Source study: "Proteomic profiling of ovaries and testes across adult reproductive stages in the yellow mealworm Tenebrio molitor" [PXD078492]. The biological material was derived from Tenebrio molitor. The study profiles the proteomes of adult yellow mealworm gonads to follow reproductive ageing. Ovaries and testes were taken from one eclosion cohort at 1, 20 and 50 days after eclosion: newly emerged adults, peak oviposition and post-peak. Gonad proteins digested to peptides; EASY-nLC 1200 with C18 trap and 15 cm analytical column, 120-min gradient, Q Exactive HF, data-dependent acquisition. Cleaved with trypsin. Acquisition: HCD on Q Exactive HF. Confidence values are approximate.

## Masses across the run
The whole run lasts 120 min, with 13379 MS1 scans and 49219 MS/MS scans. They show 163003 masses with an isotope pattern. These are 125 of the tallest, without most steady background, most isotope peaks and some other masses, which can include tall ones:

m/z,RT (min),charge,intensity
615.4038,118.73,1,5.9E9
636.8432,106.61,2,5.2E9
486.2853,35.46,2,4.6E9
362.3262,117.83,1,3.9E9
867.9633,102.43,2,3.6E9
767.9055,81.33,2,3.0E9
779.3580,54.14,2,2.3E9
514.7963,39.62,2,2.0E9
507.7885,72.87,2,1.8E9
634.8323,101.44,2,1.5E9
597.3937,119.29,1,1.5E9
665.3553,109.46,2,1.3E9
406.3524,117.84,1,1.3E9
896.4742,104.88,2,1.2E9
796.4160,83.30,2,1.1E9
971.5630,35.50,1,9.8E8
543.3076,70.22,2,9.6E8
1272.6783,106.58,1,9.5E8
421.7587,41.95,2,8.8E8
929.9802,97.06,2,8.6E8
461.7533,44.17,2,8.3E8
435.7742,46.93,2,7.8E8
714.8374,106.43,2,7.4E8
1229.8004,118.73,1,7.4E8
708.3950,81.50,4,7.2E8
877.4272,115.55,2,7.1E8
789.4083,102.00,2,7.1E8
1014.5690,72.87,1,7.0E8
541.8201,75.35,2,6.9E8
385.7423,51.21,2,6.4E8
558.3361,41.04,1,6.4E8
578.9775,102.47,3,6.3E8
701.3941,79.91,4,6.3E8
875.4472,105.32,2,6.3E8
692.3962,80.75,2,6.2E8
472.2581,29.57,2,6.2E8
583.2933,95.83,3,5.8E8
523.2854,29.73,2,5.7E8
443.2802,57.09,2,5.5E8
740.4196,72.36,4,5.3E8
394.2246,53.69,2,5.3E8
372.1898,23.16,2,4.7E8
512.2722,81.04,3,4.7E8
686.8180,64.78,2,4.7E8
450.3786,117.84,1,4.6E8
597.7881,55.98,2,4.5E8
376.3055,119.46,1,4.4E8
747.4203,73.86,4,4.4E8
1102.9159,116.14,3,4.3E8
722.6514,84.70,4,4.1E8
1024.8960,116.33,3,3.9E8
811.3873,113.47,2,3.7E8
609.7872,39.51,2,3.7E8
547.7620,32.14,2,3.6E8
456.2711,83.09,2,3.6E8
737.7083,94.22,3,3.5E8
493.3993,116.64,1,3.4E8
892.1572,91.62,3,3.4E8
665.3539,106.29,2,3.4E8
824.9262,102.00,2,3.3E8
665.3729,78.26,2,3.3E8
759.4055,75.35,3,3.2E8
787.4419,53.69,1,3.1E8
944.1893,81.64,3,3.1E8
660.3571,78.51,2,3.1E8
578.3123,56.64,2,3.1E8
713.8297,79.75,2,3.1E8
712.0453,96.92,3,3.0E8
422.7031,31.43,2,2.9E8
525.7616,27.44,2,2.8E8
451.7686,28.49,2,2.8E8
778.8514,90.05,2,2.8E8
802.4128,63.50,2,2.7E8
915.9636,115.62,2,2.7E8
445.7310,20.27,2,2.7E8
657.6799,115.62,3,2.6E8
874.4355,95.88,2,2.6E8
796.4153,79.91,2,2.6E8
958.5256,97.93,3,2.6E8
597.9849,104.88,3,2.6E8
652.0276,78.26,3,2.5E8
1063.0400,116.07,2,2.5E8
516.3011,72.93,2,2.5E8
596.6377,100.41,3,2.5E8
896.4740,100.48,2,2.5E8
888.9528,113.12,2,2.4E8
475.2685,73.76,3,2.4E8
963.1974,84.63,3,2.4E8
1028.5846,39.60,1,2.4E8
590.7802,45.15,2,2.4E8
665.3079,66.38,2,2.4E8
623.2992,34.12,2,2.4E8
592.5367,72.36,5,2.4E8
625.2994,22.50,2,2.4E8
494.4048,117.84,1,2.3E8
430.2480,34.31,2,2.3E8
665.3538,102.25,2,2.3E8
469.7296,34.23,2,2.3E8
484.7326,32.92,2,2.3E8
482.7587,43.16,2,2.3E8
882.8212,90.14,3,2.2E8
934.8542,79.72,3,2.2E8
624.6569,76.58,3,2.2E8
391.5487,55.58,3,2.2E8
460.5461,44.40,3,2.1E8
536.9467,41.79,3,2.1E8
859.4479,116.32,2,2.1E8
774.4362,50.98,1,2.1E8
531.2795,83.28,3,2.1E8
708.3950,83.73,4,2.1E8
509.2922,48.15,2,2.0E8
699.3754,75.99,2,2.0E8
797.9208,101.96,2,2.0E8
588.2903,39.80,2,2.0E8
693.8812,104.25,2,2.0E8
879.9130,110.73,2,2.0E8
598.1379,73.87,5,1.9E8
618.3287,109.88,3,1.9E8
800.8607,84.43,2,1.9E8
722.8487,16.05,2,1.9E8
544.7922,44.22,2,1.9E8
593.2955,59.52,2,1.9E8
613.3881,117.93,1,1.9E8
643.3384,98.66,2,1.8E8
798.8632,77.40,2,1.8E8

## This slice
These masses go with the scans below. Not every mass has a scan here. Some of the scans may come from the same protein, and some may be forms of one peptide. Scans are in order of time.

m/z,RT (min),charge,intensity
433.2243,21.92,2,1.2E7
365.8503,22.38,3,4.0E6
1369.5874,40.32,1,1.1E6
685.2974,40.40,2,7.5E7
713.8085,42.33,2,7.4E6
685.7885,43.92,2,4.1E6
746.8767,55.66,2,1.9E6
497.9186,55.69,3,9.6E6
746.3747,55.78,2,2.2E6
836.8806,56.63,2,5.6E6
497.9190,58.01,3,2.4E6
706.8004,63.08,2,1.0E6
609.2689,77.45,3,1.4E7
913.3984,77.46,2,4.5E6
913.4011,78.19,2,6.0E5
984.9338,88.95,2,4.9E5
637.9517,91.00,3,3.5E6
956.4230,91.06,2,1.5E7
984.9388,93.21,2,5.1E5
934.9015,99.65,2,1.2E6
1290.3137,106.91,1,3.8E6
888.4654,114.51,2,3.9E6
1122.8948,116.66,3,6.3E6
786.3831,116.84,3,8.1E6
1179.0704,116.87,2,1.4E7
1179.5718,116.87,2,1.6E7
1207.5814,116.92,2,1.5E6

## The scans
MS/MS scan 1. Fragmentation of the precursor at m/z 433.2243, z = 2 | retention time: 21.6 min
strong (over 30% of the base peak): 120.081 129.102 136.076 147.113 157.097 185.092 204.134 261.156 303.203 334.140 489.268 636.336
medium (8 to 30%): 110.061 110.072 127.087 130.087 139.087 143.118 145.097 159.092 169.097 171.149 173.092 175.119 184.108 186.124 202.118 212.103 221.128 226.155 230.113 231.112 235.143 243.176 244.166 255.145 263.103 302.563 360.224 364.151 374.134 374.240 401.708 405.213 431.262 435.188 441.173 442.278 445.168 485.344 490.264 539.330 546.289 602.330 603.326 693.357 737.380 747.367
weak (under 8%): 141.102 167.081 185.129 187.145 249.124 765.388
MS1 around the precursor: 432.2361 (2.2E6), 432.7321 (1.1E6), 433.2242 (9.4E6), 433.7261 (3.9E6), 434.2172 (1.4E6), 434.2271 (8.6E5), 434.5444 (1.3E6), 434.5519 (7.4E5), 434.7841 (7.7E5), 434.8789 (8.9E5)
Potential peptides:
- [+57.0215]-ATFDAVGK	0.75
Peak annotations: 147.113 (y1); 204.134 (y2); 303.203 (y3); 374.240 (y4); 489.268 (y5); 636.336 (y6); 737.380 (y7); 230.113 (b2); 129.102 (y1-H2O); 130.087 (y1-NH3); 186.124 (y2-H2O); 212.103 (b2-H2O); 202.118 (a2); 334.140 (internal FDA); 364.151 (internal TFD); 435.188 (internal TFDA); 120.081 (F immonium)

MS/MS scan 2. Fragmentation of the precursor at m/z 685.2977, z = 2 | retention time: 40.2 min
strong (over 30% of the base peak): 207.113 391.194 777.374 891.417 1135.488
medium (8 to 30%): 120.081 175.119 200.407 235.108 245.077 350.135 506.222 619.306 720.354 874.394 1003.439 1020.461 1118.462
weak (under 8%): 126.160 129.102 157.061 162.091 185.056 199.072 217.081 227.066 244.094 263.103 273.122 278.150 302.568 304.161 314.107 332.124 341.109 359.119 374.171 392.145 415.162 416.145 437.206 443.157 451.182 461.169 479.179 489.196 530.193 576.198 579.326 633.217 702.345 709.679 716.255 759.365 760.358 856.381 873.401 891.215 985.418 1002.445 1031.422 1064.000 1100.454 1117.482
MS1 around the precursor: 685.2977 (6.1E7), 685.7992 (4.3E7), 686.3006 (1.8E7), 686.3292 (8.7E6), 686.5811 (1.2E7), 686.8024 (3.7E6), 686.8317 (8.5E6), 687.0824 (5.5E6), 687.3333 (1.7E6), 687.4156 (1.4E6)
Potential peptides:
- SFDENGTIDSER	0.99
Peak annotations: 175.119 (y1); 304.161 (y2); 391.194 (y3); 506.222 (y4); 619.306 (y5); 720.354 (y6); 777.374 (y7); 891.417 (y8); 1020.461 (y9); 1135.488 (y10); 235.108 (b2); 350.135 (b3); 479.179 (b4); 374.171 (y3-NH3); 489.196 (y4-NH3); 702.345 (y6-H2O); 759.365 (y7-H2O); 873.401 (y8-H2O); 874.394 (y8-NH3); 437.206 (y8-H2O(2+)); 1002.445 (y9-H2O); 1003.439 (y9-NH3); 1117.482 (y10-H2O); 1118.462 (y10-NH3); 332.124 (b3-H2O); 461.169 (b4-H2O); 576.198 (b5-NH3); 633.217 (b6-NH3); 207.113 (a2); 451.182 (a4); 199.072 (internal SE-H2O); 217.081 (internal SE); 227.066 (internal DE-H2O); 244.094 (internal EN); 245.077 (internal DE); 263.103 (internal FD); 273.122 (internal NGT); 341.109 (internal DEN-H2O); 359.119 (internal DEN); 392.145 (internal FDE); 120.081 (F immonium)

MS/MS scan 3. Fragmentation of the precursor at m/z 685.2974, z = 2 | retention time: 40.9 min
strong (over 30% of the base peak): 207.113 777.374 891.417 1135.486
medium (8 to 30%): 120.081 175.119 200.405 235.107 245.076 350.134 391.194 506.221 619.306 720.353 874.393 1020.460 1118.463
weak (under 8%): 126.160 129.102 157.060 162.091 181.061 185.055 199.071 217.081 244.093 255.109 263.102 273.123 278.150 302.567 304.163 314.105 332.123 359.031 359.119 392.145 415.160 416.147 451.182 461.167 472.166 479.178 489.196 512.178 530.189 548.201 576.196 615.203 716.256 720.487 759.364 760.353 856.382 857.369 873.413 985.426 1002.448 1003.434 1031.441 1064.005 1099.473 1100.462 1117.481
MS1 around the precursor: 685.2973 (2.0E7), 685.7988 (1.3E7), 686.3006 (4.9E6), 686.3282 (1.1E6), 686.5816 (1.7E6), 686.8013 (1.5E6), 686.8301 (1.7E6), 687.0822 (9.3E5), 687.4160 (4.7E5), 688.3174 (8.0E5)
The same precursor as scan 2. Recurring here: scan 2's y3, y4, y5, y6, y7, y8, y9 and y10.
Potential peptides:
- SFDENGTIDSER	0.99
Peak annotations: 175.119 (y1); 304.163 (y2); 391.194 (y3); 506.221 (y4); 619.306 (y5); 720.353 (y6); 777.374 (y7); 891.417 (y8); 1020.460 (y9); 1135.486 (y10); 235.107 (b2); 350.134 (b3); 479.178 (b4); 489.196 (y4-NH3); 759.364 (y7-H2O); 760.353 (y7-NH3); 873.413 (y8-H2O); 874.393 (y8-NH3); 1002.448 (y9-H2O); 1003.434 (y9-NH3); 1117.481 (y10-H2O); 1118.463 (y10-NH3); 332.123 (b3-H2O); 461.167 (b4-H2O); 576.196 (b5-NH3); 207.113 (a2); 451.182 (a4); 199.071 (internal SE-H2O); 217.081 (internal SE); 244.093 (internal EN); 245.076 (internal DE); 263.102 (internal FD); 359.119 (internal DEN); 392.145 (internal FDE); 120.081 (F immonium)

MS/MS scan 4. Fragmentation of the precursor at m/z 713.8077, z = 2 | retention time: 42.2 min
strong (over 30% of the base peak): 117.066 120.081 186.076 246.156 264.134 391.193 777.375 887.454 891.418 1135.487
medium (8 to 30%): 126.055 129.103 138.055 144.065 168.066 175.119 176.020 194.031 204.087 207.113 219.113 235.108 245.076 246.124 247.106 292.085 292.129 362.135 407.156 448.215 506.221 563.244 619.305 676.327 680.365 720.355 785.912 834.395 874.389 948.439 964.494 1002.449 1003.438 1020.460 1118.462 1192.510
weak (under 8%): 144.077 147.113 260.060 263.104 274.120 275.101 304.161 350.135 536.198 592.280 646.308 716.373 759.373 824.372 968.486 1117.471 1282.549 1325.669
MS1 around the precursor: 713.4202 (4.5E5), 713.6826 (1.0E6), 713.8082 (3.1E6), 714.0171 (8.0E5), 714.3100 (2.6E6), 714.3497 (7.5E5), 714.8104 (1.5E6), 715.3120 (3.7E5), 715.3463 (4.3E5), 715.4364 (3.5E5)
Compared with scan 2, the neutral mass is about 57.02 Da heavier. The peaks in common include that scan's y3, y4, y5, y6, y7, y8, y9 and y10. Shifted by that mass: that scan's b2 to 292.129, b3 to 407.156, b4 to 536.198.
Potential peptides:
- [+57.0215]-SFDENGTIDSER	0.75
Peak annotations: 175.119 (y1); 304.161 (y2); 391.193 (y3); 506.221 (y4); 619.305 (y5); 720.355 (y6); 777.375 (y7); 891.418 (y8); 1020.460 (y9); 1135.487 (y10); 1282.549 (y11); 292.129 (b2); 407.156 (b3); 536.198 (b4); 874.389 (y8-NH3); 1002.449 (y9-H2O); 1003.438 (y9-NH3); 1117.471 (y10-H2O); 1118.462 (y10-NH3); 274.120 (b2-H2O); 117.066 (a1); 264.134 (a2); 235.108 (internal FD-CO); 245.076 (internal DE); 263.104 (internal FD); 120.081 (F immonium)

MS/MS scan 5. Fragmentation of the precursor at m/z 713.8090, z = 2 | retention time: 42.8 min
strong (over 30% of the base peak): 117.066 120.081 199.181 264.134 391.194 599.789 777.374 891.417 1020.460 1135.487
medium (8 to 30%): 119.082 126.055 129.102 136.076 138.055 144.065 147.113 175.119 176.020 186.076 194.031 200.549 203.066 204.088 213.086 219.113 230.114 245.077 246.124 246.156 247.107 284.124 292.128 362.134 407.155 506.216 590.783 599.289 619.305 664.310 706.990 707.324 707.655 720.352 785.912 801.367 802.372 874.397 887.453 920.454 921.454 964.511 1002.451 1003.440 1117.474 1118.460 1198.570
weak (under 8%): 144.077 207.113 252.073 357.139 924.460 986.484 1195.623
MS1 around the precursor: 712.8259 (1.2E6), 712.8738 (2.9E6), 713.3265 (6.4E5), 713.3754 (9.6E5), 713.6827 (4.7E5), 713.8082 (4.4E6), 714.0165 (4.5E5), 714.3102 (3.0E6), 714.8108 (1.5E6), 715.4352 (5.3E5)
Compared with scan 2, this peptide measures about 57.02 Da heavier. The peaks in common include scan 2's y3, y4, y5, y6, y7, y8, y9 and y10. Shifted by that mass: that scan's b2 to 292.128, b3 to 407.155.
Potential peptides:
- [+57.0215]-SFDENGTIDSER	0.50
Peak annotations: 175.119 (y1); 391.194 (y3); 506.216 (y4); 619.305 (y5); 720.352 (y6); 777.374 (y7); 891.417 (y8); 1020.460 (y9); 1135.487 (y10); 292.128 (b2); 407.155 (b3); 874.397 (y8-NH3); 1002.451 (y9-H2O); 1003.440 (y9-NH3); 1117.474 (y10-H2O); 1118.460 (y10-NH3); 117.066 (a1); 264.134 (a2); 203.066 (internal DS); 245.077 (internal DE); 120.081 (F immonium)

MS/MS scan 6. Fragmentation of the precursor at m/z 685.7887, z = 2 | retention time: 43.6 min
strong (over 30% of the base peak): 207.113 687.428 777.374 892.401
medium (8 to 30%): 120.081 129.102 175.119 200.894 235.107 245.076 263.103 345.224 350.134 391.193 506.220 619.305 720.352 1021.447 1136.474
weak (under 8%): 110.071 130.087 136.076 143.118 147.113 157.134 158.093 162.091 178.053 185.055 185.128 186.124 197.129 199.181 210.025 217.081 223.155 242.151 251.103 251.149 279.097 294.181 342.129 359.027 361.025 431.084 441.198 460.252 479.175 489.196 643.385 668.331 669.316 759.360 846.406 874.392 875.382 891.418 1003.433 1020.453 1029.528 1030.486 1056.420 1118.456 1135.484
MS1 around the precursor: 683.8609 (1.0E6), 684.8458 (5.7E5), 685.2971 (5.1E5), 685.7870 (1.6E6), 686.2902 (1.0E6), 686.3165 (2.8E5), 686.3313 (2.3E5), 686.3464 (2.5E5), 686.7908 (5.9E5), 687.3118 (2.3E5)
Compared with scan 2, the neutral mass is about 0.98 Da heavier. Shared peaks include scan 2's b3, b4, y1, y3, y4, y5, y6 and y7. Moved by the same mass: that scan's y8 to 892.401, y9 to 1021.447, y10 to 1136.474.
Potential peptides:
- SFDEN[+0.9840]GTIDSER	0.99
Peak annotations: 175.119 (y1); 391.193 (y3); 506.220 (y4); 619.305 (y5); 720.352 (y6); 777.374 (y7); 892.401 (y8); 1021.447 (y9); 1136.474 (y10); 235.107 (b2); 350.134 (b3); 479.175 (b4); 158.093 (y1-NH3); 489.196 (y4-NH3); 759.360 (y7-H2O); 874.392 (y8-H2O); 875.382 (y8-NH3); 1003.433 (y9-H2O); 1118.456 (y10-H2O); 207.113 (a2); 217.081 (internal SE); 245.076 (internal DE); 263.103 (internal FD); 120.081 (F immonium)

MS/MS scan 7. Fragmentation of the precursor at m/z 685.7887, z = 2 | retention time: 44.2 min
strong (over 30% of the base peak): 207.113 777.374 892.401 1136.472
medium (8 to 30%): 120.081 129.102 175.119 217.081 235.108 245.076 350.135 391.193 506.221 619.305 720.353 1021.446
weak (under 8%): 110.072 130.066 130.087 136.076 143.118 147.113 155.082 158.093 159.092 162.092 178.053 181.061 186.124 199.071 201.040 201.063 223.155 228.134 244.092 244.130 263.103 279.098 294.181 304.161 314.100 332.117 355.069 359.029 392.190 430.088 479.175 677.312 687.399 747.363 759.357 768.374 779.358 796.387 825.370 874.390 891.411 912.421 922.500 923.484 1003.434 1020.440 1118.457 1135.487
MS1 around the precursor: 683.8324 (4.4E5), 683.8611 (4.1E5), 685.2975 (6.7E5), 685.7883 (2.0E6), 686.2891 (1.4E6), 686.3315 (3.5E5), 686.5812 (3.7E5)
The same precursor as scan 6. Recurring here: that scan's y3, y4, y5, y6, y7, y8, y9 and y10.
Potential peptides:
- SFDEN[+0.9840]GTIDSER	0.99
Peak annotations: 175.119 (y1); 304.161 (y2); 391.193 (y3); 506.221 (y4); 619.305 (y5); 720.353 (y6); 777.374 (y7); 892.401 (y8); 1021.446 (y9); 1136.472 (y10); 235.108 (b2); 350.135 (b3); 479.175 (b4); 158.093 (y1-NH3); 759.357 (y7-H2O); 874.390 (y8-H2O); 1003.434 (y9-H2O); 1118.457 (y10-H2O); 207.113 (a2); 199.071 (internal SE-H2O); 217.081 (internal SE); 245.076 (internal DE); 263.103 (internal FD); 120.081 (F immonium)

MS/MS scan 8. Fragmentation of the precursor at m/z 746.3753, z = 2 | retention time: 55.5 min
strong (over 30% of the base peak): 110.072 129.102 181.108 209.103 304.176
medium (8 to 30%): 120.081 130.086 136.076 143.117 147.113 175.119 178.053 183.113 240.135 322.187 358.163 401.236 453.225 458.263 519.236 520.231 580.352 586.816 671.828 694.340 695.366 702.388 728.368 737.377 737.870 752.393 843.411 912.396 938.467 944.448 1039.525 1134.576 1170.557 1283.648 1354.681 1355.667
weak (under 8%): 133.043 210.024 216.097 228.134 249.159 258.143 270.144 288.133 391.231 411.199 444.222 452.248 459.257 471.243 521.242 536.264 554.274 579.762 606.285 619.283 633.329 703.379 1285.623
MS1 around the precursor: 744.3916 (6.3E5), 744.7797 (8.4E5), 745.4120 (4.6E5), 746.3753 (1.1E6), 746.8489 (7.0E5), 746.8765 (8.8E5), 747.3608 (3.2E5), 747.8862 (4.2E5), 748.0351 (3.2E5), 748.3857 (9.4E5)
Potential peptides:
- HALMTWGDKFSAK	0.99
Peak annotations: 147.113 (y1); 452.248 (y4); 580.352 (y5); 695.366 (y6); 752.393 (y7); 938.467 (y8); 1039.525 (y9); 1170.557 (y10); 1283.648 (y11); 1354.681 (y12); 209.103 (b2); 322.187 (b3); 453.225 (b4); 554.274 (b5); 912.396 (b8); 129.102 (y1-H2O); 130.086 (y1-NH3); 633.329 (y11-H2O(2+)); 304.176 (b3-H2O); 536.264 (b5-H2O); 181.108 (a2); 737.377 (precursor-H2O(2+)); 737.870 (precursor-NH3(2+)); 288.133 (internal TW); 110.072 (H immonium); 120.081 (F immonium)

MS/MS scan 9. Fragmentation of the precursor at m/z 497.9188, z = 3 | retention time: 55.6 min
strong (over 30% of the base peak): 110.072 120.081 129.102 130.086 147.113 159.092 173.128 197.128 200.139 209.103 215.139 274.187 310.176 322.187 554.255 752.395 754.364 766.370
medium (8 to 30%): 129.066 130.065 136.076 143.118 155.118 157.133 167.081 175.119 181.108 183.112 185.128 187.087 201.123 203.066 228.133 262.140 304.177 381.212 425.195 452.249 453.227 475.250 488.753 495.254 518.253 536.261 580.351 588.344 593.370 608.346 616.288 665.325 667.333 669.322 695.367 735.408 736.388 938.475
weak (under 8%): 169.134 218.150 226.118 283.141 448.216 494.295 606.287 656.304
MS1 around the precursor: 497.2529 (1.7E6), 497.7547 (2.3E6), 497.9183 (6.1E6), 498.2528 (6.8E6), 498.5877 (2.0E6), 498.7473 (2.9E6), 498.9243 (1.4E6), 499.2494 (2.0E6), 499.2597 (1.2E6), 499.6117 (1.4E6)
Same neutral mass as scan 8, in a different charge state and at about the same time. Recurring here: scan 8's b3, b4, y1, y4, y5, y6, y7 and y8.
Potential peptides:
- HALMTWGDKFSAK	0.99
Peak annotations: 147.113 (y1); 218.150 (y2); 452.249 (y4); 580.351 (y5); 695.367 (y6); 752.395 (y7); 938.475 (y8); 209.103 (b2); 322.187 (b3); 453.227 (b4); 129.102 (y1-H2O); 130.086 (y1-NH3); 200.139 (y2-H2O); 201.123 (y2-NH3); 304.177 (b3-H2O); 536.261 (b5-H2O); 181.108 (a2); 157.133 (internal AL-CO); 185.128 (internal AL); 448.216 (internal GDKF); 110.072 (H immonium); 120.081 (F immonium); 159.092 (W immonium)

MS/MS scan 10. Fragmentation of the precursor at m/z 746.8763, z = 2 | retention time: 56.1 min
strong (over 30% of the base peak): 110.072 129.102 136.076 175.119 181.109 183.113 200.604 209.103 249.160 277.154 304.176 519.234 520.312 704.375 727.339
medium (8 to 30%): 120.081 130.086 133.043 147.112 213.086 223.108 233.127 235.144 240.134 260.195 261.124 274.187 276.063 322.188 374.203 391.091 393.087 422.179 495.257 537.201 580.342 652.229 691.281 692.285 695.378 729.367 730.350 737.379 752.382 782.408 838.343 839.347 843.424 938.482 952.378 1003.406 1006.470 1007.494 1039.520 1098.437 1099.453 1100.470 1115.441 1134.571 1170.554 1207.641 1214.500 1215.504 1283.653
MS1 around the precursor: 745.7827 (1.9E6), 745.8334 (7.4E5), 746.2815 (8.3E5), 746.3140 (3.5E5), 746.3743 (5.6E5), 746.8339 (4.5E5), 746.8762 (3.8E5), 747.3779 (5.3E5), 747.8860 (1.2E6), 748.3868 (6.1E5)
Potential peptides:
- HALMTWGDKFSAK at M+1	0.99
Peak annotations: 147.112 (y1); 580.342 (y5); 695.378 (y6); 752.382 (y7); 938.482 (y8); 1039.520 (y9); 1170.554 (y10); 1283.653 (y11); 209.103 (b2); 322.188 (b3); 129.102 (y1-H2O); 130.086 (y1-NH3); 304.176 (b3-H2O); 181.109 (a2); 737.379 (precursor-H2O(2+)); 110.072 (H immonium); 120.081 (F immonium)

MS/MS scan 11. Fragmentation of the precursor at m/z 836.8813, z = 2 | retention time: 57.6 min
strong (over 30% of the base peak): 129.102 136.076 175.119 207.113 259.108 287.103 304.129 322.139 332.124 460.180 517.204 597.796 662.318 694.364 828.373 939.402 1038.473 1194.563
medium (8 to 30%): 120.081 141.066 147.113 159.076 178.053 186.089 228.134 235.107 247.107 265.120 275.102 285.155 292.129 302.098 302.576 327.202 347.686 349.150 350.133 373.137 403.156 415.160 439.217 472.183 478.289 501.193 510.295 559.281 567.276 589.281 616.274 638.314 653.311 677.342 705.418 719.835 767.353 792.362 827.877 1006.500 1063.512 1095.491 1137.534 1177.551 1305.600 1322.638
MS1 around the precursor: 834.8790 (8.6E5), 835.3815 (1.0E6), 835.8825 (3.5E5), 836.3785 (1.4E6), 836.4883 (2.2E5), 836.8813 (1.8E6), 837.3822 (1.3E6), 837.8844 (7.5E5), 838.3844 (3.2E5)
Compared with scan 2, the neutral mass is about 303.17 Da heavier. Recurring here: that scan's b2, b3 and y1. Moved by the same mass: that scan's y3 to 694.364 (y5 here).
Potential peptides:
- SFDENGTIDSERFR	0.90
Peak annotations: 175.119 (y1); 478.289 (y3); 694.364 (y5); 597.796 (y10(2+)); 662.318 (y11(2+)); 719.835 (y12(2+)); 235.107 (b2); 350.133 (b3); 677.342 (y5-NH3); 792.362 (y6-NH3); 1006.500 (y8-NH3); 1063.512 (y9-NH3); 1177.551 (y10-NH3); 589.281 (y10-NH3(2+)); 653.311 (y11-H2O(2+)); 332.124 (b3-H2O); 207.113 (a2); 322.139 (a3); 827.877 (precursor-H2O(2+)); 828.373 (precursor-NH3(2+)); 120.081 (F immonium)

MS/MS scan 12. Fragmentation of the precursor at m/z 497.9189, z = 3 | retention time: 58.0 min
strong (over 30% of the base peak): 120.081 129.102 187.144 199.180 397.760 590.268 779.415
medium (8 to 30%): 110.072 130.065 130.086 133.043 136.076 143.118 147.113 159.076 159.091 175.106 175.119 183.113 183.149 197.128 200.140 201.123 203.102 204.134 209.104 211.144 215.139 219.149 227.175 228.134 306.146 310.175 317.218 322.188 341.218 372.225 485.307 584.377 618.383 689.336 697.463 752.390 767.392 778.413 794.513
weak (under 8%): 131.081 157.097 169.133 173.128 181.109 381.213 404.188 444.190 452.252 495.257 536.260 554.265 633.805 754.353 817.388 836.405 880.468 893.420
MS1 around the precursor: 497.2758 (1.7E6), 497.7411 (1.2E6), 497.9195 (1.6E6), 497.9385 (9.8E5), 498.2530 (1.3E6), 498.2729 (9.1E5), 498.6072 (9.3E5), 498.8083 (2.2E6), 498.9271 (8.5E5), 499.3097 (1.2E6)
Same precursor as scan 9, but 2 min later. Shared peaks include that scan's b2, b3, y1, y4 and y7.
Potential peptides:
- HALMTWGDKFSAK	0.99
Peak annotations: 147.113 (y1); 452.252 (y4); 752.390 (y7); 209.104 (b2); 322.188 (b3); 129.102 (y1-H2O); 130.086 (y1-NH3); 200.140 (y2-H2O); 201.123 (y2-NH3); 536.260 (b5-H2O); 181.109 (a2); 306.146 (internal FSA); 110.072 (H immonium); 120.081 (F immonium); 159.091 (W immonium)
Likely interfering peptide: TTPLVLPGAK/2 at m/z 498.81, with 203.102 (b2); 372.225 (y4); 485.307 (y5); 584.377 (y6); 697.463 (y7); 794.513 (y8)

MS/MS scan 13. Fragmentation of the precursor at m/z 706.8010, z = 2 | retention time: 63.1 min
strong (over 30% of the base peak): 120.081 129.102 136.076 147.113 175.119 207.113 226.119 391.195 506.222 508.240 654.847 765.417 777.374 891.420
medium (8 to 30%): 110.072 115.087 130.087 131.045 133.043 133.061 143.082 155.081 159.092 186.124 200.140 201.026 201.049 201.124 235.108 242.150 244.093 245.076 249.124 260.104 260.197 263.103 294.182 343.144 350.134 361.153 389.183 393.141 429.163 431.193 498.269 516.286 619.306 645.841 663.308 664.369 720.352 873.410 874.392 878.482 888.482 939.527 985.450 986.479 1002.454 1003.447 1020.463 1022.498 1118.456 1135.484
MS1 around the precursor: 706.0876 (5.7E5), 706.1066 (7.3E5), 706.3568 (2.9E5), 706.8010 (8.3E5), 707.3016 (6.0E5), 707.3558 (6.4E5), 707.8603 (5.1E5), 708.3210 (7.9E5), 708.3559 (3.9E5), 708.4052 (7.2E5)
Compared with scan 2, this peptide measures about 43.01 Da heavier. Recurring here: that scan's y3, y4, y5, y6, y7, y8, y9 and y10. Shifted by that mass: that scan's b3 to 393.141.
Potential peptides:
- [+43.0058]-SFDENGTIDSER	0.90
Peak annotations: 175.119 (y1); 391.195 (y3); 506.222 (y4); 619.306 (y5); 720.352 (y6); 777.374 (y7); 891.420 (y8); 1020.463 (y9); 1135.484 (y10); 131.045 (b1); 393.141 (b3); 873.410 (y8-H2O); 874.392 (y8-NH3); 1002.454 (y9-H2O); 1118.456 (y10-NH3); 260.104 (b2-H2O); 120.081 (F immonium)

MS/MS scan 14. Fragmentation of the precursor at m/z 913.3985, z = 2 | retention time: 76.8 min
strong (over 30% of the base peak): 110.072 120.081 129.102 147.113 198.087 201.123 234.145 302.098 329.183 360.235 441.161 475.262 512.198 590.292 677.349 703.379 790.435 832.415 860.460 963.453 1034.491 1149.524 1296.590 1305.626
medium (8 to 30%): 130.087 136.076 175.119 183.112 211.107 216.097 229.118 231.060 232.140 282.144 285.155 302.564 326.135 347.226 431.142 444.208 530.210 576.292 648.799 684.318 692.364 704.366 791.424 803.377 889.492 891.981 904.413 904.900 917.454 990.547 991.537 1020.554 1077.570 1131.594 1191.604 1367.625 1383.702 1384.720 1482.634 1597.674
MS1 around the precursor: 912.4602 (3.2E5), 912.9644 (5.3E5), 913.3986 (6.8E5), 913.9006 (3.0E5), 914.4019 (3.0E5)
Potential peptides:
- EVDDAFDAMEIDDKGR	0.99
Peak annotations: 175.119 (y1); 232.140 (y2); 360.235 (y3); 475.262 (y4); 590.292 (y5); 703.379 (y6); 832.415 (y7); 963.453 (y8); 1034.491 (y9); 1149.524 (y10); 1296.590 (y11); 648.799 (y11(2+)); 1367.625 (y12); 684.318 (y12(2+)); 1482.634 (y13); 1597.674 (y14); 229.118 (b2); 530.210 (b5); 211.107 (b2-H2O); 326.135 (b3-H2O); 441.161 (b4-H2O); 512.198 (b5-H2O); 201.123 (a2); 231.060 (internal DD); 302.098 (internal DDA); 120.081 (F immonium)

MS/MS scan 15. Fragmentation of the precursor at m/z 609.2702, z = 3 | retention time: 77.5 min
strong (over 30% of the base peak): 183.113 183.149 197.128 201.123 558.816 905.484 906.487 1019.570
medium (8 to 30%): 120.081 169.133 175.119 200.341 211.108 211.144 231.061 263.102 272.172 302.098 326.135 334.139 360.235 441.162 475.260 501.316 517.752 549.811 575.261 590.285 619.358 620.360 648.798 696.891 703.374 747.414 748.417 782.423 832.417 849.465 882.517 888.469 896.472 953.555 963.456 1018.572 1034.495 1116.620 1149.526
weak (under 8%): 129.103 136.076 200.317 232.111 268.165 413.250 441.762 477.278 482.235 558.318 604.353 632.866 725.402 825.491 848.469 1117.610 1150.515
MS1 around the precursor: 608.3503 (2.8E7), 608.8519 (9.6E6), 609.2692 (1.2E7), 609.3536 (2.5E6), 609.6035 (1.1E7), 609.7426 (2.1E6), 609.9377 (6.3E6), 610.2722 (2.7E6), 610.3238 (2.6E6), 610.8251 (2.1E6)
The same neutral mass as scan 14, at another charge. Recurring here: scan 14's y4, y5, y6, y7, y8, y9, y10 and y11(2+).
Potential peptides:
- EVDDAFDAMEIDDKGR	0.99
Peak annotations: 175.119 (y1); 360.235 (y3); 475.260 (y4); 590.285 (y5); 703.374 (y6); 832.417 (y7); 963.456 (y8); 482.235 (y8(2+)); 1034.495 (y9); 517.752 (y9(2+)); 1149.526 (y10); 575.261 (y10(2+)); 648.798 (y11(2+)); 211.108 (b2-H2O); 326.135 (b3-H2O); 441.162 (b4-H2O); 201.123 (a2); 302.098 (internal DDA); 334.139 (internal DAF); 120.081 (F immonium)
Likely interfering peptide: VPIGTQSFIPR/2 at m/z 607.85, with 197.128 (b2); 272.172 (y2); 619.358 (y5); 747.414 (y6); 905.484 (y8); 1018.572 (y9)

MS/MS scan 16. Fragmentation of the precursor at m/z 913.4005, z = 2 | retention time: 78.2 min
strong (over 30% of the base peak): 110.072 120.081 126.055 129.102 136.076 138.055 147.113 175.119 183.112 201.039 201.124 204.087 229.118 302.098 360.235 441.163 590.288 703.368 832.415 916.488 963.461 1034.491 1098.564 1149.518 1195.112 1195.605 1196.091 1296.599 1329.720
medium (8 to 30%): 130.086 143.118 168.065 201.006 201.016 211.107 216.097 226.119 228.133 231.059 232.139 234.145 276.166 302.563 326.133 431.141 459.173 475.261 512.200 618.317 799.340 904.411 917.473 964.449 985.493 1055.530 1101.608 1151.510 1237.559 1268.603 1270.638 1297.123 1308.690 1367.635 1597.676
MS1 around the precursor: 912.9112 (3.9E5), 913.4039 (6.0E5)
Same neutral mass as scan 15, in a different charge state. Shared peaks include scan 15's y3, y4, y5, y6, y7, y8, y9 and y10.
Potential peptides:
- EVDDAFDAMEIDDKGR	0.99
Peak annotations: 175.119 (y1); 232.139 (y2); 360.235 (y3); 475.261 (y4); 590.288 (y5); 703.368 (y6); 832.415 (y7); 963.461 (y8); 1034.491 (y9); 1149.518 (y10); 1296.599 (y11); 1367.635 (y12); 1597.676 (y14); 799.340 (y14(2+)); 229.118 (b2); 459.173 (b4); 211.107 (b2-H2O); 326.133 (b3-H2O); 441.163 (b4-H2O); 512.200 (b5-H2O); 201.124 (a2); 231.059 (internal DD); 302.098 (internal DDA); 120.081 (F immonium)

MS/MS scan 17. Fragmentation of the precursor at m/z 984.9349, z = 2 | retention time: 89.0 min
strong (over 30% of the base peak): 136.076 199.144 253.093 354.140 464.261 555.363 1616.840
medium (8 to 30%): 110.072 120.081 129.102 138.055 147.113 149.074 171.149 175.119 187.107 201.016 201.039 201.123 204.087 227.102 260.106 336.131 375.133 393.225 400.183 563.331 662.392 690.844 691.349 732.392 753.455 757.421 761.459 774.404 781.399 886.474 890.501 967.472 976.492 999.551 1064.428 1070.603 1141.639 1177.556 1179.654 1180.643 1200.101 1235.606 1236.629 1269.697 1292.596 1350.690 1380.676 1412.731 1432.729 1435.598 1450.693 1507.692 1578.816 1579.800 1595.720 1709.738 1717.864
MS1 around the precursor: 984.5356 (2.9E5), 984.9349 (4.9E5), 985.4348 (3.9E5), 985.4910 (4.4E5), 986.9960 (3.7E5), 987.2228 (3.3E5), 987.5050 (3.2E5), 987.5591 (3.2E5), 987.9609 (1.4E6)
Potential peptides:
- MQDSGGTD[+57.0215]DDEVVVAAFR	0.25
- MQDSGGTDD[+57.0215]DEVVVAAFR	0.25
- MQDSGGTDDD[+57.0215]EVVVAAFR	0.25
Peak annotations (first sequence): 175.119 (y1); 393.225 (y3); 464.261 (y4); 563.331 (y5); 662.392 (y6); 761.459 (y7); 890.501 (y8); 1292.596 (y11); 1450.693 (y13); 1507.692 (y14); 1709.738 (y16); 260.106 (b2); 375.133 (b3); 120.081 (F immonium)

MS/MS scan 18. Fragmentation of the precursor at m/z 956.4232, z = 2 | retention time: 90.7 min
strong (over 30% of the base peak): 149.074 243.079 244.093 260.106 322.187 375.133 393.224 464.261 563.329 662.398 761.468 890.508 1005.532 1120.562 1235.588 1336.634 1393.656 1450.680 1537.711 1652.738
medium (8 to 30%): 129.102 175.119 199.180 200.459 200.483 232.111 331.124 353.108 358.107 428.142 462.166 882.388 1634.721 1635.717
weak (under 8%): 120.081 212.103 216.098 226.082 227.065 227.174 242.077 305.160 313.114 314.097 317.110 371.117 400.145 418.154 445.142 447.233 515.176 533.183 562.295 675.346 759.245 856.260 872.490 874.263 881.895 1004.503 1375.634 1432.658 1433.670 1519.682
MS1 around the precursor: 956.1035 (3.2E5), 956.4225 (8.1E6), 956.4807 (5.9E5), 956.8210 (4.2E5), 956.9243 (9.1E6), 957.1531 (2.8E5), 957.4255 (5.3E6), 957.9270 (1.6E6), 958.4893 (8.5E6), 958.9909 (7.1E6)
Potential peptides:
- MQDSGGTDDDEVVVAAFR	0.99
Peak annotations: 175.119 (y1); 322.187 (y2); 393.224 (y3); 464.261 (y4); 563.329 (y5); 662.398 (y6); 761.468 (y7); 890.508 (y8); 1005.532 (y9); 1120.562 (y10); 1235.588 (y11); 1336.634 (y12); 1393.656 (y13); 1450.680 (y14); 1537.711 (y15); 1652.738 (y16); 260.106 (b2); 375.133 (b3); 462.166 (b4); 305.160 (y2-NH3); 447.233 (y4-NH3); 872.490 (y8-H2O); 1432.658 (y14-H2O); 1634.721 (y16-H2O); 1635.717 (y16-NH3); 881.895 (y17-H2O(2+)); 882.388 (y17-NH3(2+)); 243.079 (b2-NH3); 358.107 (b3-NH3); 445.142 (b4-NH3); 232.111 (a2); 216.098 (internal GGT); 244.093 (internal QD); 313.114 (internal QDS-H2O); 317.110 (internal DSGG); 331.124 (internal QDS); 120.081 (F immonium); 1433.670 (y14-H2O iso1)

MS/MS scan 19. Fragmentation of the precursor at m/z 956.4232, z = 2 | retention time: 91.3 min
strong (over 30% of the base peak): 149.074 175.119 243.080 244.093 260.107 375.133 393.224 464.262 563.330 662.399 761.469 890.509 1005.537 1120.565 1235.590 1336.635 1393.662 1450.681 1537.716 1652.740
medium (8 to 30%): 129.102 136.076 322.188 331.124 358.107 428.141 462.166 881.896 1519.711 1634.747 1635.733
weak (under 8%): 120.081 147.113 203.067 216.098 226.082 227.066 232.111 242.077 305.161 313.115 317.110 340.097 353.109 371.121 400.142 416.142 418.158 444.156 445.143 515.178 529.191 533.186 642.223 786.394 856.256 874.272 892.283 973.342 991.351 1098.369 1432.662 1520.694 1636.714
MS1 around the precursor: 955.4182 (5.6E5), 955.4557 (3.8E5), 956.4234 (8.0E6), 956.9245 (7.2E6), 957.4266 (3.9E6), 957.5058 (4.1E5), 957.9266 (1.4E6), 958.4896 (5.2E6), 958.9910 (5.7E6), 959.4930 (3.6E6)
The same precursor as scan 18. Shared peaks include scan 18's y9, y10, y11, y12, y13, y14, y15 and y16.
Potential peptides:
- MQDSGGTDDDEVVVAAFR	0.99
Peak annotations: 175.119 (y1); 322.188 (y2); 393.224 (y3); 464.262 (y4); 563.330 (y5); 662.399 (y6); 761.469 (y7); 890.509 (y8); 1005.537 (y9); 1120.565 (y10); 1235.590 (y11); 1336.635 (y12); 1393.662 (y13); 1450.681 (y14); 1537.716 (y15); 1652.740 (y16); 260.107 (b2); 375.133 (b3); 462.166 (b4); 305.161 (y2-NH3); 1432.662 (y14-H2O); 1519.711 (y15-H2O); 1520.694 (y15-NH3); 881.896 (y17-H2O(2+)); 243.080 (b2-NH3); 358.107 (b3-NH3); 444.156 (b4-H2O); 445.143 (b4-NH3); 232.111 (a2); 203.067 (internal DS); 216.098 (internal GGT); 244.093 (internal QD); 313.115 (internal QDS-H2O); 317.110 (internal DSGG); 331.124 (internal QDS); 120.081 (F immonium)

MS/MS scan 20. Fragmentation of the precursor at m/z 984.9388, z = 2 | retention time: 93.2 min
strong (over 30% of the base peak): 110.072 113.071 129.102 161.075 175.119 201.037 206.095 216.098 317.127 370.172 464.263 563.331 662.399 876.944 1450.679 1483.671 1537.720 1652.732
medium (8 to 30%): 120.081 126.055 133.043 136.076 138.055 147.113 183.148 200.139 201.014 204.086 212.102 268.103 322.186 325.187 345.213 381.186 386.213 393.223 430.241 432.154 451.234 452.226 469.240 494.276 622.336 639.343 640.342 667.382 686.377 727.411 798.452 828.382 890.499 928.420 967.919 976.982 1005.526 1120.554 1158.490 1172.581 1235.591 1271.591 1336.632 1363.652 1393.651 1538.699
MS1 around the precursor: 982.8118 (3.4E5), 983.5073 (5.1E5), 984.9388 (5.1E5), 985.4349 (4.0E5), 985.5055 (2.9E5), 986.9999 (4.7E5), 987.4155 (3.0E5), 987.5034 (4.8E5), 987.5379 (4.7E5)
Compared with scan 18, this peptide measures about 57.03 Da heavier. Shared peaks include scan 18's y9, y10, y11, y12, y13, y14, y15 and y16. Moved by the same mass: that scan's b3 to 432.154.
Potential peptides:
- [+57.0215]-MQDSGGTDDDEVVVAAFR	0.55
- M[+57.0215]QDSGGTDDDEVVVAAFR	0.15
Peak annotations (first sequence): 175.119 (y1); 322.186 (y2); 393.223 (y3); 464.263 (y4); 563.331 (y5); 662.399 (y6); 890.499 (y8); 1005.526 (y9); 1120.554 (y10); 1235.591 (y11); 1336.632 (y12); 1393.651 (y13); 1450.679 (y14); 1537.720 (y15); 1652.732 (y16); 317.127 (b2); 432.154 (b3); 161.075 (a1); 216.098 (internal GGT); 120.081 (F immonium)

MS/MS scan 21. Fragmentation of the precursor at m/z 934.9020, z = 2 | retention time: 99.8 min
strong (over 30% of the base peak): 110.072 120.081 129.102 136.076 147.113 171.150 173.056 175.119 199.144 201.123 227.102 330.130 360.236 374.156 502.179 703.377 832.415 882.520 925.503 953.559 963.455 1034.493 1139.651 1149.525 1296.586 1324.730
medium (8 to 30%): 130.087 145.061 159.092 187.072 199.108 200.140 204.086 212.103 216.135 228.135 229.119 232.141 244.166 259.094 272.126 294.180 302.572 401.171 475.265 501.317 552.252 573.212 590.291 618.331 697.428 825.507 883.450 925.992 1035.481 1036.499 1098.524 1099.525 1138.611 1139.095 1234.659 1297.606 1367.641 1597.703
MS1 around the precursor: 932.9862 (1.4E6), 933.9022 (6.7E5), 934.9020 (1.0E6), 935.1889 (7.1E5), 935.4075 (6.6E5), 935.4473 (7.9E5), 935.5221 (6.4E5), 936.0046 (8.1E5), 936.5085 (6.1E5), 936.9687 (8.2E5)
Compared with scan 15, this peptide measures about 43.00 Da heavier. Shared peaks include that scan's y3, y4, y5, y6, y7, y8, y9 and y10.
Potential peptides:
- [+43.0058]-EVDDAFDAMEIDDKGR	0.90
Peak annotations: 175.119 (y1); 232.141 (y2); 360.236 (y3); 475.265 (y4); 590.291 (y5); 703.377 (y6); 832.415 (y7); 963.455 (y8); 1034.493 (y9); 1149.525 (y10); 1296.586 (y11); 1367.641 (y12); 1597.703 (y14); 173.056 (b1); 272.126 (b2); 502.179 (b4); 573.212 (b5); 145.061 (a1); 330.130 (internal VDD); 401.171 (internal VDDA); 120.081 (F immonium)

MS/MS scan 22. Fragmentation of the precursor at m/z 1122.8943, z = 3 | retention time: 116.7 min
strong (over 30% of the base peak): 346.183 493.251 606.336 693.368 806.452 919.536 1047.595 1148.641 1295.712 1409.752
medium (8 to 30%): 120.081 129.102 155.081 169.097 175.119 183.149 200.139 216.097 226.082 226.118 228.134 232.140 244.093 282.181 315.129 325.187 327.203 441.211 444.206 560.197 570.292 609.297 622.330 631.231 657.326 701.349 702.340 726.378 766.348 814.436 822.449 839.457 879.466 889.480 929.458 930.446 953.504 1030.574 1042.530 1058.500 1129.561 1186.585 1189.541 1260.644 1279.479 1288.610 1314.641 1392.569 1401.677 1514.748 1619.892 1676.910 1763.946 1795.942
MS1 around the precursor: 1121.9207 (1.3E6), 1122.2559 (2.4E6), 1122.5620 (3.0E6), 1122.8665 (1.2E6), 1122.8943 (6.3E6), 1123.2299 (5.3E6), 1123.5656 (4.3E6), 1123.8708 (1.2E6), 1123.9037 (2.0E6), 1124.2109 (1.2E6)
Potential peptides:
- LSNEKELDEMVNEASGPINFTQLLSLFGNR at M+1	0.99
Peak annotations: 175.119 (y1); 346.183 (y3); 493.251 (y4); 606.336 (y5); 693.368 (y6); 806.452 (y7); 919.536 (y8); 1047.595 (y9); 1148.641 (y10); 1295.712 (y11); 1409.752 (y12); 1619.892 (y14); 1676.910 (y15); 1763.946 (y16); 444.206 (b4); 701.349 (b6); 814.436 (b7); 929.458 (b8); 1058.500 (b9); 1189.541 (b10); 1288.610 (b11); 766.348 (b13(2+)); 1030.574 (y9-NH3); 155.081 (internal GP); 200.139 (internal IN-CO); 216.097 (internal ASG); 226.082 (internal NE-H2O); 228.134 (internal IN); 244.093 (internal NE); 315.129 (internal NEA); 325.187 (internal PIN); 120.081 (F immonium)

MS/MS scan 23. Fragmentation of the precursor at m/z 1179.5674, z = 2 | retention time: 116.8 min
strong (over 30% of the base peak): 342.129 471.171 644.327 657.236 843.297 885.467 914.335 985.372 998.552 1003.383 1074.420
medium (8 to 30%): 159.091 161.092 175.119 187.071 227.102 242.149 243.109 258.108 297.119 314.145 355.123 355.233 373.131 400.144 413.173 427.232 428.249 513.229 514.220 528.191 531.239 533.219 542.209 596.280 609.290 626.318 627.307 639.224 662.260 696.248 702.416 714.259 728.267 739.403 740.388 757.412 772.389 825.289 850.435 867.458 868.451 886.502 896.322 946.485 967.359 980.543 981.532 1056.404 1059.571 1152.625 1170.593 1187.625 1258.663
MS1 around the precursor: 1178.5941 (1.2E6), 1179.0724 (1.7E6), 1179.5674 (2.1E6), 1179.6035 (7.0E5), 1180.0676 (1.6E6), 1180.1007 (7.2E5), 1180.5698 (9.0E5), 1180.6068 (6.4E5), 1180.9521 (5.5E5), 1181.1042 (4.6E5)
Potential peptides:
- IDTNSLIQLLTAAPEDEGEGEAA at M+1	0.90
Peak annotations: 161.092 (y2); 533.219 (y6); 662.260 (y7); 1003.383 (y10); 1074.420 (y11); 531.239 (b5); 644.327 (b6); 757.412 (b7); 885.467 (b8); 998.552 (b9); 985.372 (y10-H2O); 1056.404 (y11-H2O); 513.229 (b5-H2O); 626.318 (b6-H2O); 739.403 (b7-H2O); 740.388 (b7-NH3); 867.458 (b8-H2O); 980.543 (b9-H2O); 981.532 (b9-NH3); 187.071 (internal EG); 227.102 (internal PE); 242.149 (internal IQ); 258.108 (internal GEA); 342.129 (internal PED); 355.233 (internal LIQ); 428.249 (internal NSLI); 471.171 (internal PEDE); 528.191 (internal PEDEG); 657.236 (internal PEDEGE)

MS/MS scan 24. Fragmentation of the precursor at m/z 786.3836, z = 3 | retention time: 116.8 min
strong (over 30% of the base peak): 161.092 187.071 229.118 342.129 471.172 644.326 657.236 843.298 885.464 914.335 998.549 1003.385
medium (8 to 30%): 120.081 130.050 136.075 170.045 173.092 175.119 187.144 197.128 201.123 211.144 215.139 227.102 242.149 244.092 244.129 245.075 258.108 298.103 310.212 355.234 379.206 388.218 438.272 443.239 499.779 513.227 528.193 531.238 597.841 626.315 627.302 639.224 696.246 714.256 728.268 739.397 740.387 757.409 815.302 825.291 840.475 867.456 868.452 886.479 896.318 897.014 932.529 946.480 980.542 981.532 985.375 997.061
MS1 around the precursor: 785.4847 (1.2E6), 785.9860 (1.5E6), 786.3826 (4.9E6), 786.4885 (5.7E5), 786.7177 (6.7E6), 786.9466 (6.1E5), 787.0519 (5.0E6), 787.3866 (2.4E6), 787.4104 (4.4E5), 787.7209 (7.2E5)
Potential peptides:
- IDTNSLIQLLTAAPEDEGEGEAA	0.90
Peak annotations: 161.092 (y2); 1003.385 (y10); 229.118 (b2); 531.238 (b5); 644.326 (b6); 757.409 (b7); 885.464 (b8); 998.549 (b9); 985.375 (y10-H2O); 513.227 (b5-H2O); 626.315 (b6-H2O); 627.302 (b6-NH3); 739.397 (b7-H2O); 740.387 (b7-NH3); 867.456 (b8-H2O); 980.542 (b9-H2O); 981.532 (b9-NH3); 201.123 (a2); 244.092 (internal GEG); 244.129 (internal TAA); 258.108 (internal GEA); 342.129 (internal PED); 355.234 (internal LIQ); 471.172 (internal PEDE); 528.193 (internal PEDEG); 657.236 (internal PEDEGE)

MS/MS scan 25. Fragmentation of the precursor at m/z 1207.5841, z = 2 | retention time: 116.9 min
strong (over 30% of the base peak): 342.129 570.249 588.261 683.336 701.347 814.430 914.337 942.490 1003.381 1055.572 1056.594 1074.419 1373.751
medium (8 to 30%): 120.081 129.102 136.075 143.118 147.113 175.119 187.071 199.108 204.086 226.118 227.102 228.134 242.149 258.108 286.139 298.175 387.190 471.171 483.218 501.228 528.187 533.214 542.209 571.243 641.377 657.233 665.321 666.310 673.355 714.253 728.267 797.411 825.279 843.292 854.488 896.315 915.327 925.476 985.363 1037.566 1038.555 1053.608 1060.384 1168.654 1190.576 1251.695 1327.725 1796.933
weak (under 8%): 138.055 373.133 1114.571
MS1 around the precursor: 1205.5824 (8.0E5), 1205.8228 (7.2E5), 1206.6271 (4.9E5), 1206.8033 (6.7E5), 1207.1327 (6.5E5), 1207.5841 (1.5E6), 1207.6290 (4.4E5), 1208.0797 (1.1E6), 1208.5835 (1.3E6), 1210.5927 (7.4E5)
Against scan 24, the neutral mass is about 57.02 Da heavier. The peaks in common include scan 24's y10. Moved by the same mass: scan 24's b2 to 286.139, b5 to 588.261, b6 to 701.347, b7 to 814.430, b8 to 942.490.
Potential peptides:
- [+57.0215]-IDTNSLIQLLTAAPEDEGEGEAA	0.75
Peak annotations: 533.214 (y6); 1003.381 (y10); 1074.419 (y11); 286.139 (b2); 387.190 (b3); 501.228 (b4); 588.261 (b5); 701.347 (b6); 814.430 (b7); 942.490 (b8); 1055.572 (b9); 1168.654 (b10); 985.363 (y10-H2O); 483.218 (b4-H2O); 570.249 (b5-H2O); 683.336 (b6-H2O); 1037.566 (b9-H2O); 1038.555 (b9-NH3); 1251.695 (b11-H2O); 143.118 (a1); 673.355 (a6); 187.071 (internal EG); 199.108 (internal PE-CO); 227.102 (internal PE); 242.149 (internal IQ); 258.108 (internal GEA); 342.129 (internal PED); 373.133 (internal EGEG); 471.171 (internal PEDE); 657.233 (internal PEDEGE)

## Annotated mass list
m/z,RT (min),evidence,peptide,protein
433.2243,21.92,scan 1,[+57.0215]-ATFDAVGK (uncertain),"EF-hand domain-containing protein (A0A8J6HQ82), if the peptide is right"
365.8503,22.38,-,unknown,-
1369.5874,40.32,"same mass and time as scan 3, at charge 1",SFDENGTIDSER,EF-hand domain-containing protein (A0A8J6HQ82)
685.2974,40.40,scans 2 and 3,SFDENGTIDSER,EF-hand domain-containing protein (A0A8J6HQ82)
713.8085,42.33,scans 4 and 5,[+57.0215]-SFDENGTIDSER (uncertain),"EF-hand domain-containing protein (A0A8J6HQ82), if the peptide is right"
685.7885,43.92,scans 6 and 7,SFDEN[+0.9840]GTIDSER,EF-hand domain-containing protein (A0A8J6HQ82)
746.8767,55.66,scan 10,HALMTWGDKFSAK at M+1,EF-hand domain-containing protein (A0A8J6HQ82)
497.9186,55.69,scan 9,HALMTWGDKFSAK,EF-hand domain-containing protein (A0A8J6HQ82)
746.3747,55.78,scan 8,HALMTWGDKFSAK,EF-hand domain-containing protein (A0A8J6HQ82)
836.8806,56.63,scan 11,SFDENGTIDSERFR,EF-hand domain-containing protein (A0A8J6HQ82)
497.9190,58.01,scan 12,HALMTWGDKFSAK,EF-hand domain-containing protein (A0A8J6HQ82)
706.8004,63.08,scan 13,[+43.0058]-SFDENGTIDSER,EF-hand domain-containing protein (A0A8J6HQ82)
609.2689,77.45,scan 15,EVDDAFDAMEIDDKGR,EF-hand domain-containing protein (A0A8J6HQ82)
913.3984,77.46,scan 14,EVDDAFDAMEIDDKGR,EF-hand domain-containing protein (A0A8J6HQ82)
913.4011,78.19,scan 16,EVDDAFDAMEIDDKGR,EF-hand domain-containing protein (A0A8J6HQ82)
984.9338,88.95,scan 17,MQDSGGTD[+57.0215]DDEVVVAAFR (only a guess),"EF-hand domain-containing protein (A0A8J6HQ82), if the peptide is right"
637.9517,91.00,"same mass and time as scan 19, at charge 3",MQDSGGTDDDEVVVAAFR,EF-hand domain-containing protein (A0A8J6HQ82)
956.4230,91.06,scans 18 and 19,MQDSGGTDDDEVVVAAFR,EF-hand domain-containing protein (A0A8J6HQ82)
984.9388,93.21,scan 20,[+57.0215]-MQDSGGTDDDEVVVAAFR (uncertain),"EF-hand domain-containing protein (A0A8J6HQ82), if the peptide is right"
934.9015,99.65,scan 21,[+43.0058]-EVDDAFDAMEIDDKGR,EF-hand domain-containing protein (A0A8J6HQ82)
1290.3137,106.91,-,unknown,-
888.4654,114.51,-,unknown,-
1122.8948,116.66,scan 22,LSNEKELDEMVNEASGPINFTQLLSLFGNR at M+1,EF-hand domain-containing protein (A0A8J6HQ82)
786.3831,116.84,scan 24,IDTNSLIQLLTAAPEDEGEGEAA,EF-hand domain-containing protein (A0A8J6HQ82)
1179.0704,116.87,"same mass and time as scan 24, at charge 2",IDTNSLIQLLTAAPEDEGEGEAA,EF-hand domain-containing protein (A0A8J6HQ82)
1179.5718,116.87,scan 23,IDTNSLIQLLTAAPEDEGEGEAA at M+1,EF-hand domain-containing protein (A0A8J6HQ82)
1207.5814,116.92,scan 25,[+57.0215]-IDTNSLIQLLTAAPEDEGEGEAA (uncertain),"EF-hand domain-containing protein (A0A8J6HQ82), if the peptide is right"

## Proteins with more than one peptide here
- Scans 2, 3, 6, 7, 8, 9, 10, 11, 12, 13, 14, 15, 16, 18, 19, 21, 22, 23 and 24: 7 peptides of EF-hand domain-containing protein (GEV33_003189, A0A8J6HQ82). These scans cover residues 210-323 of its 323 residues. Scans 1, 4, 5, 17, 20 and 25 may belong here too.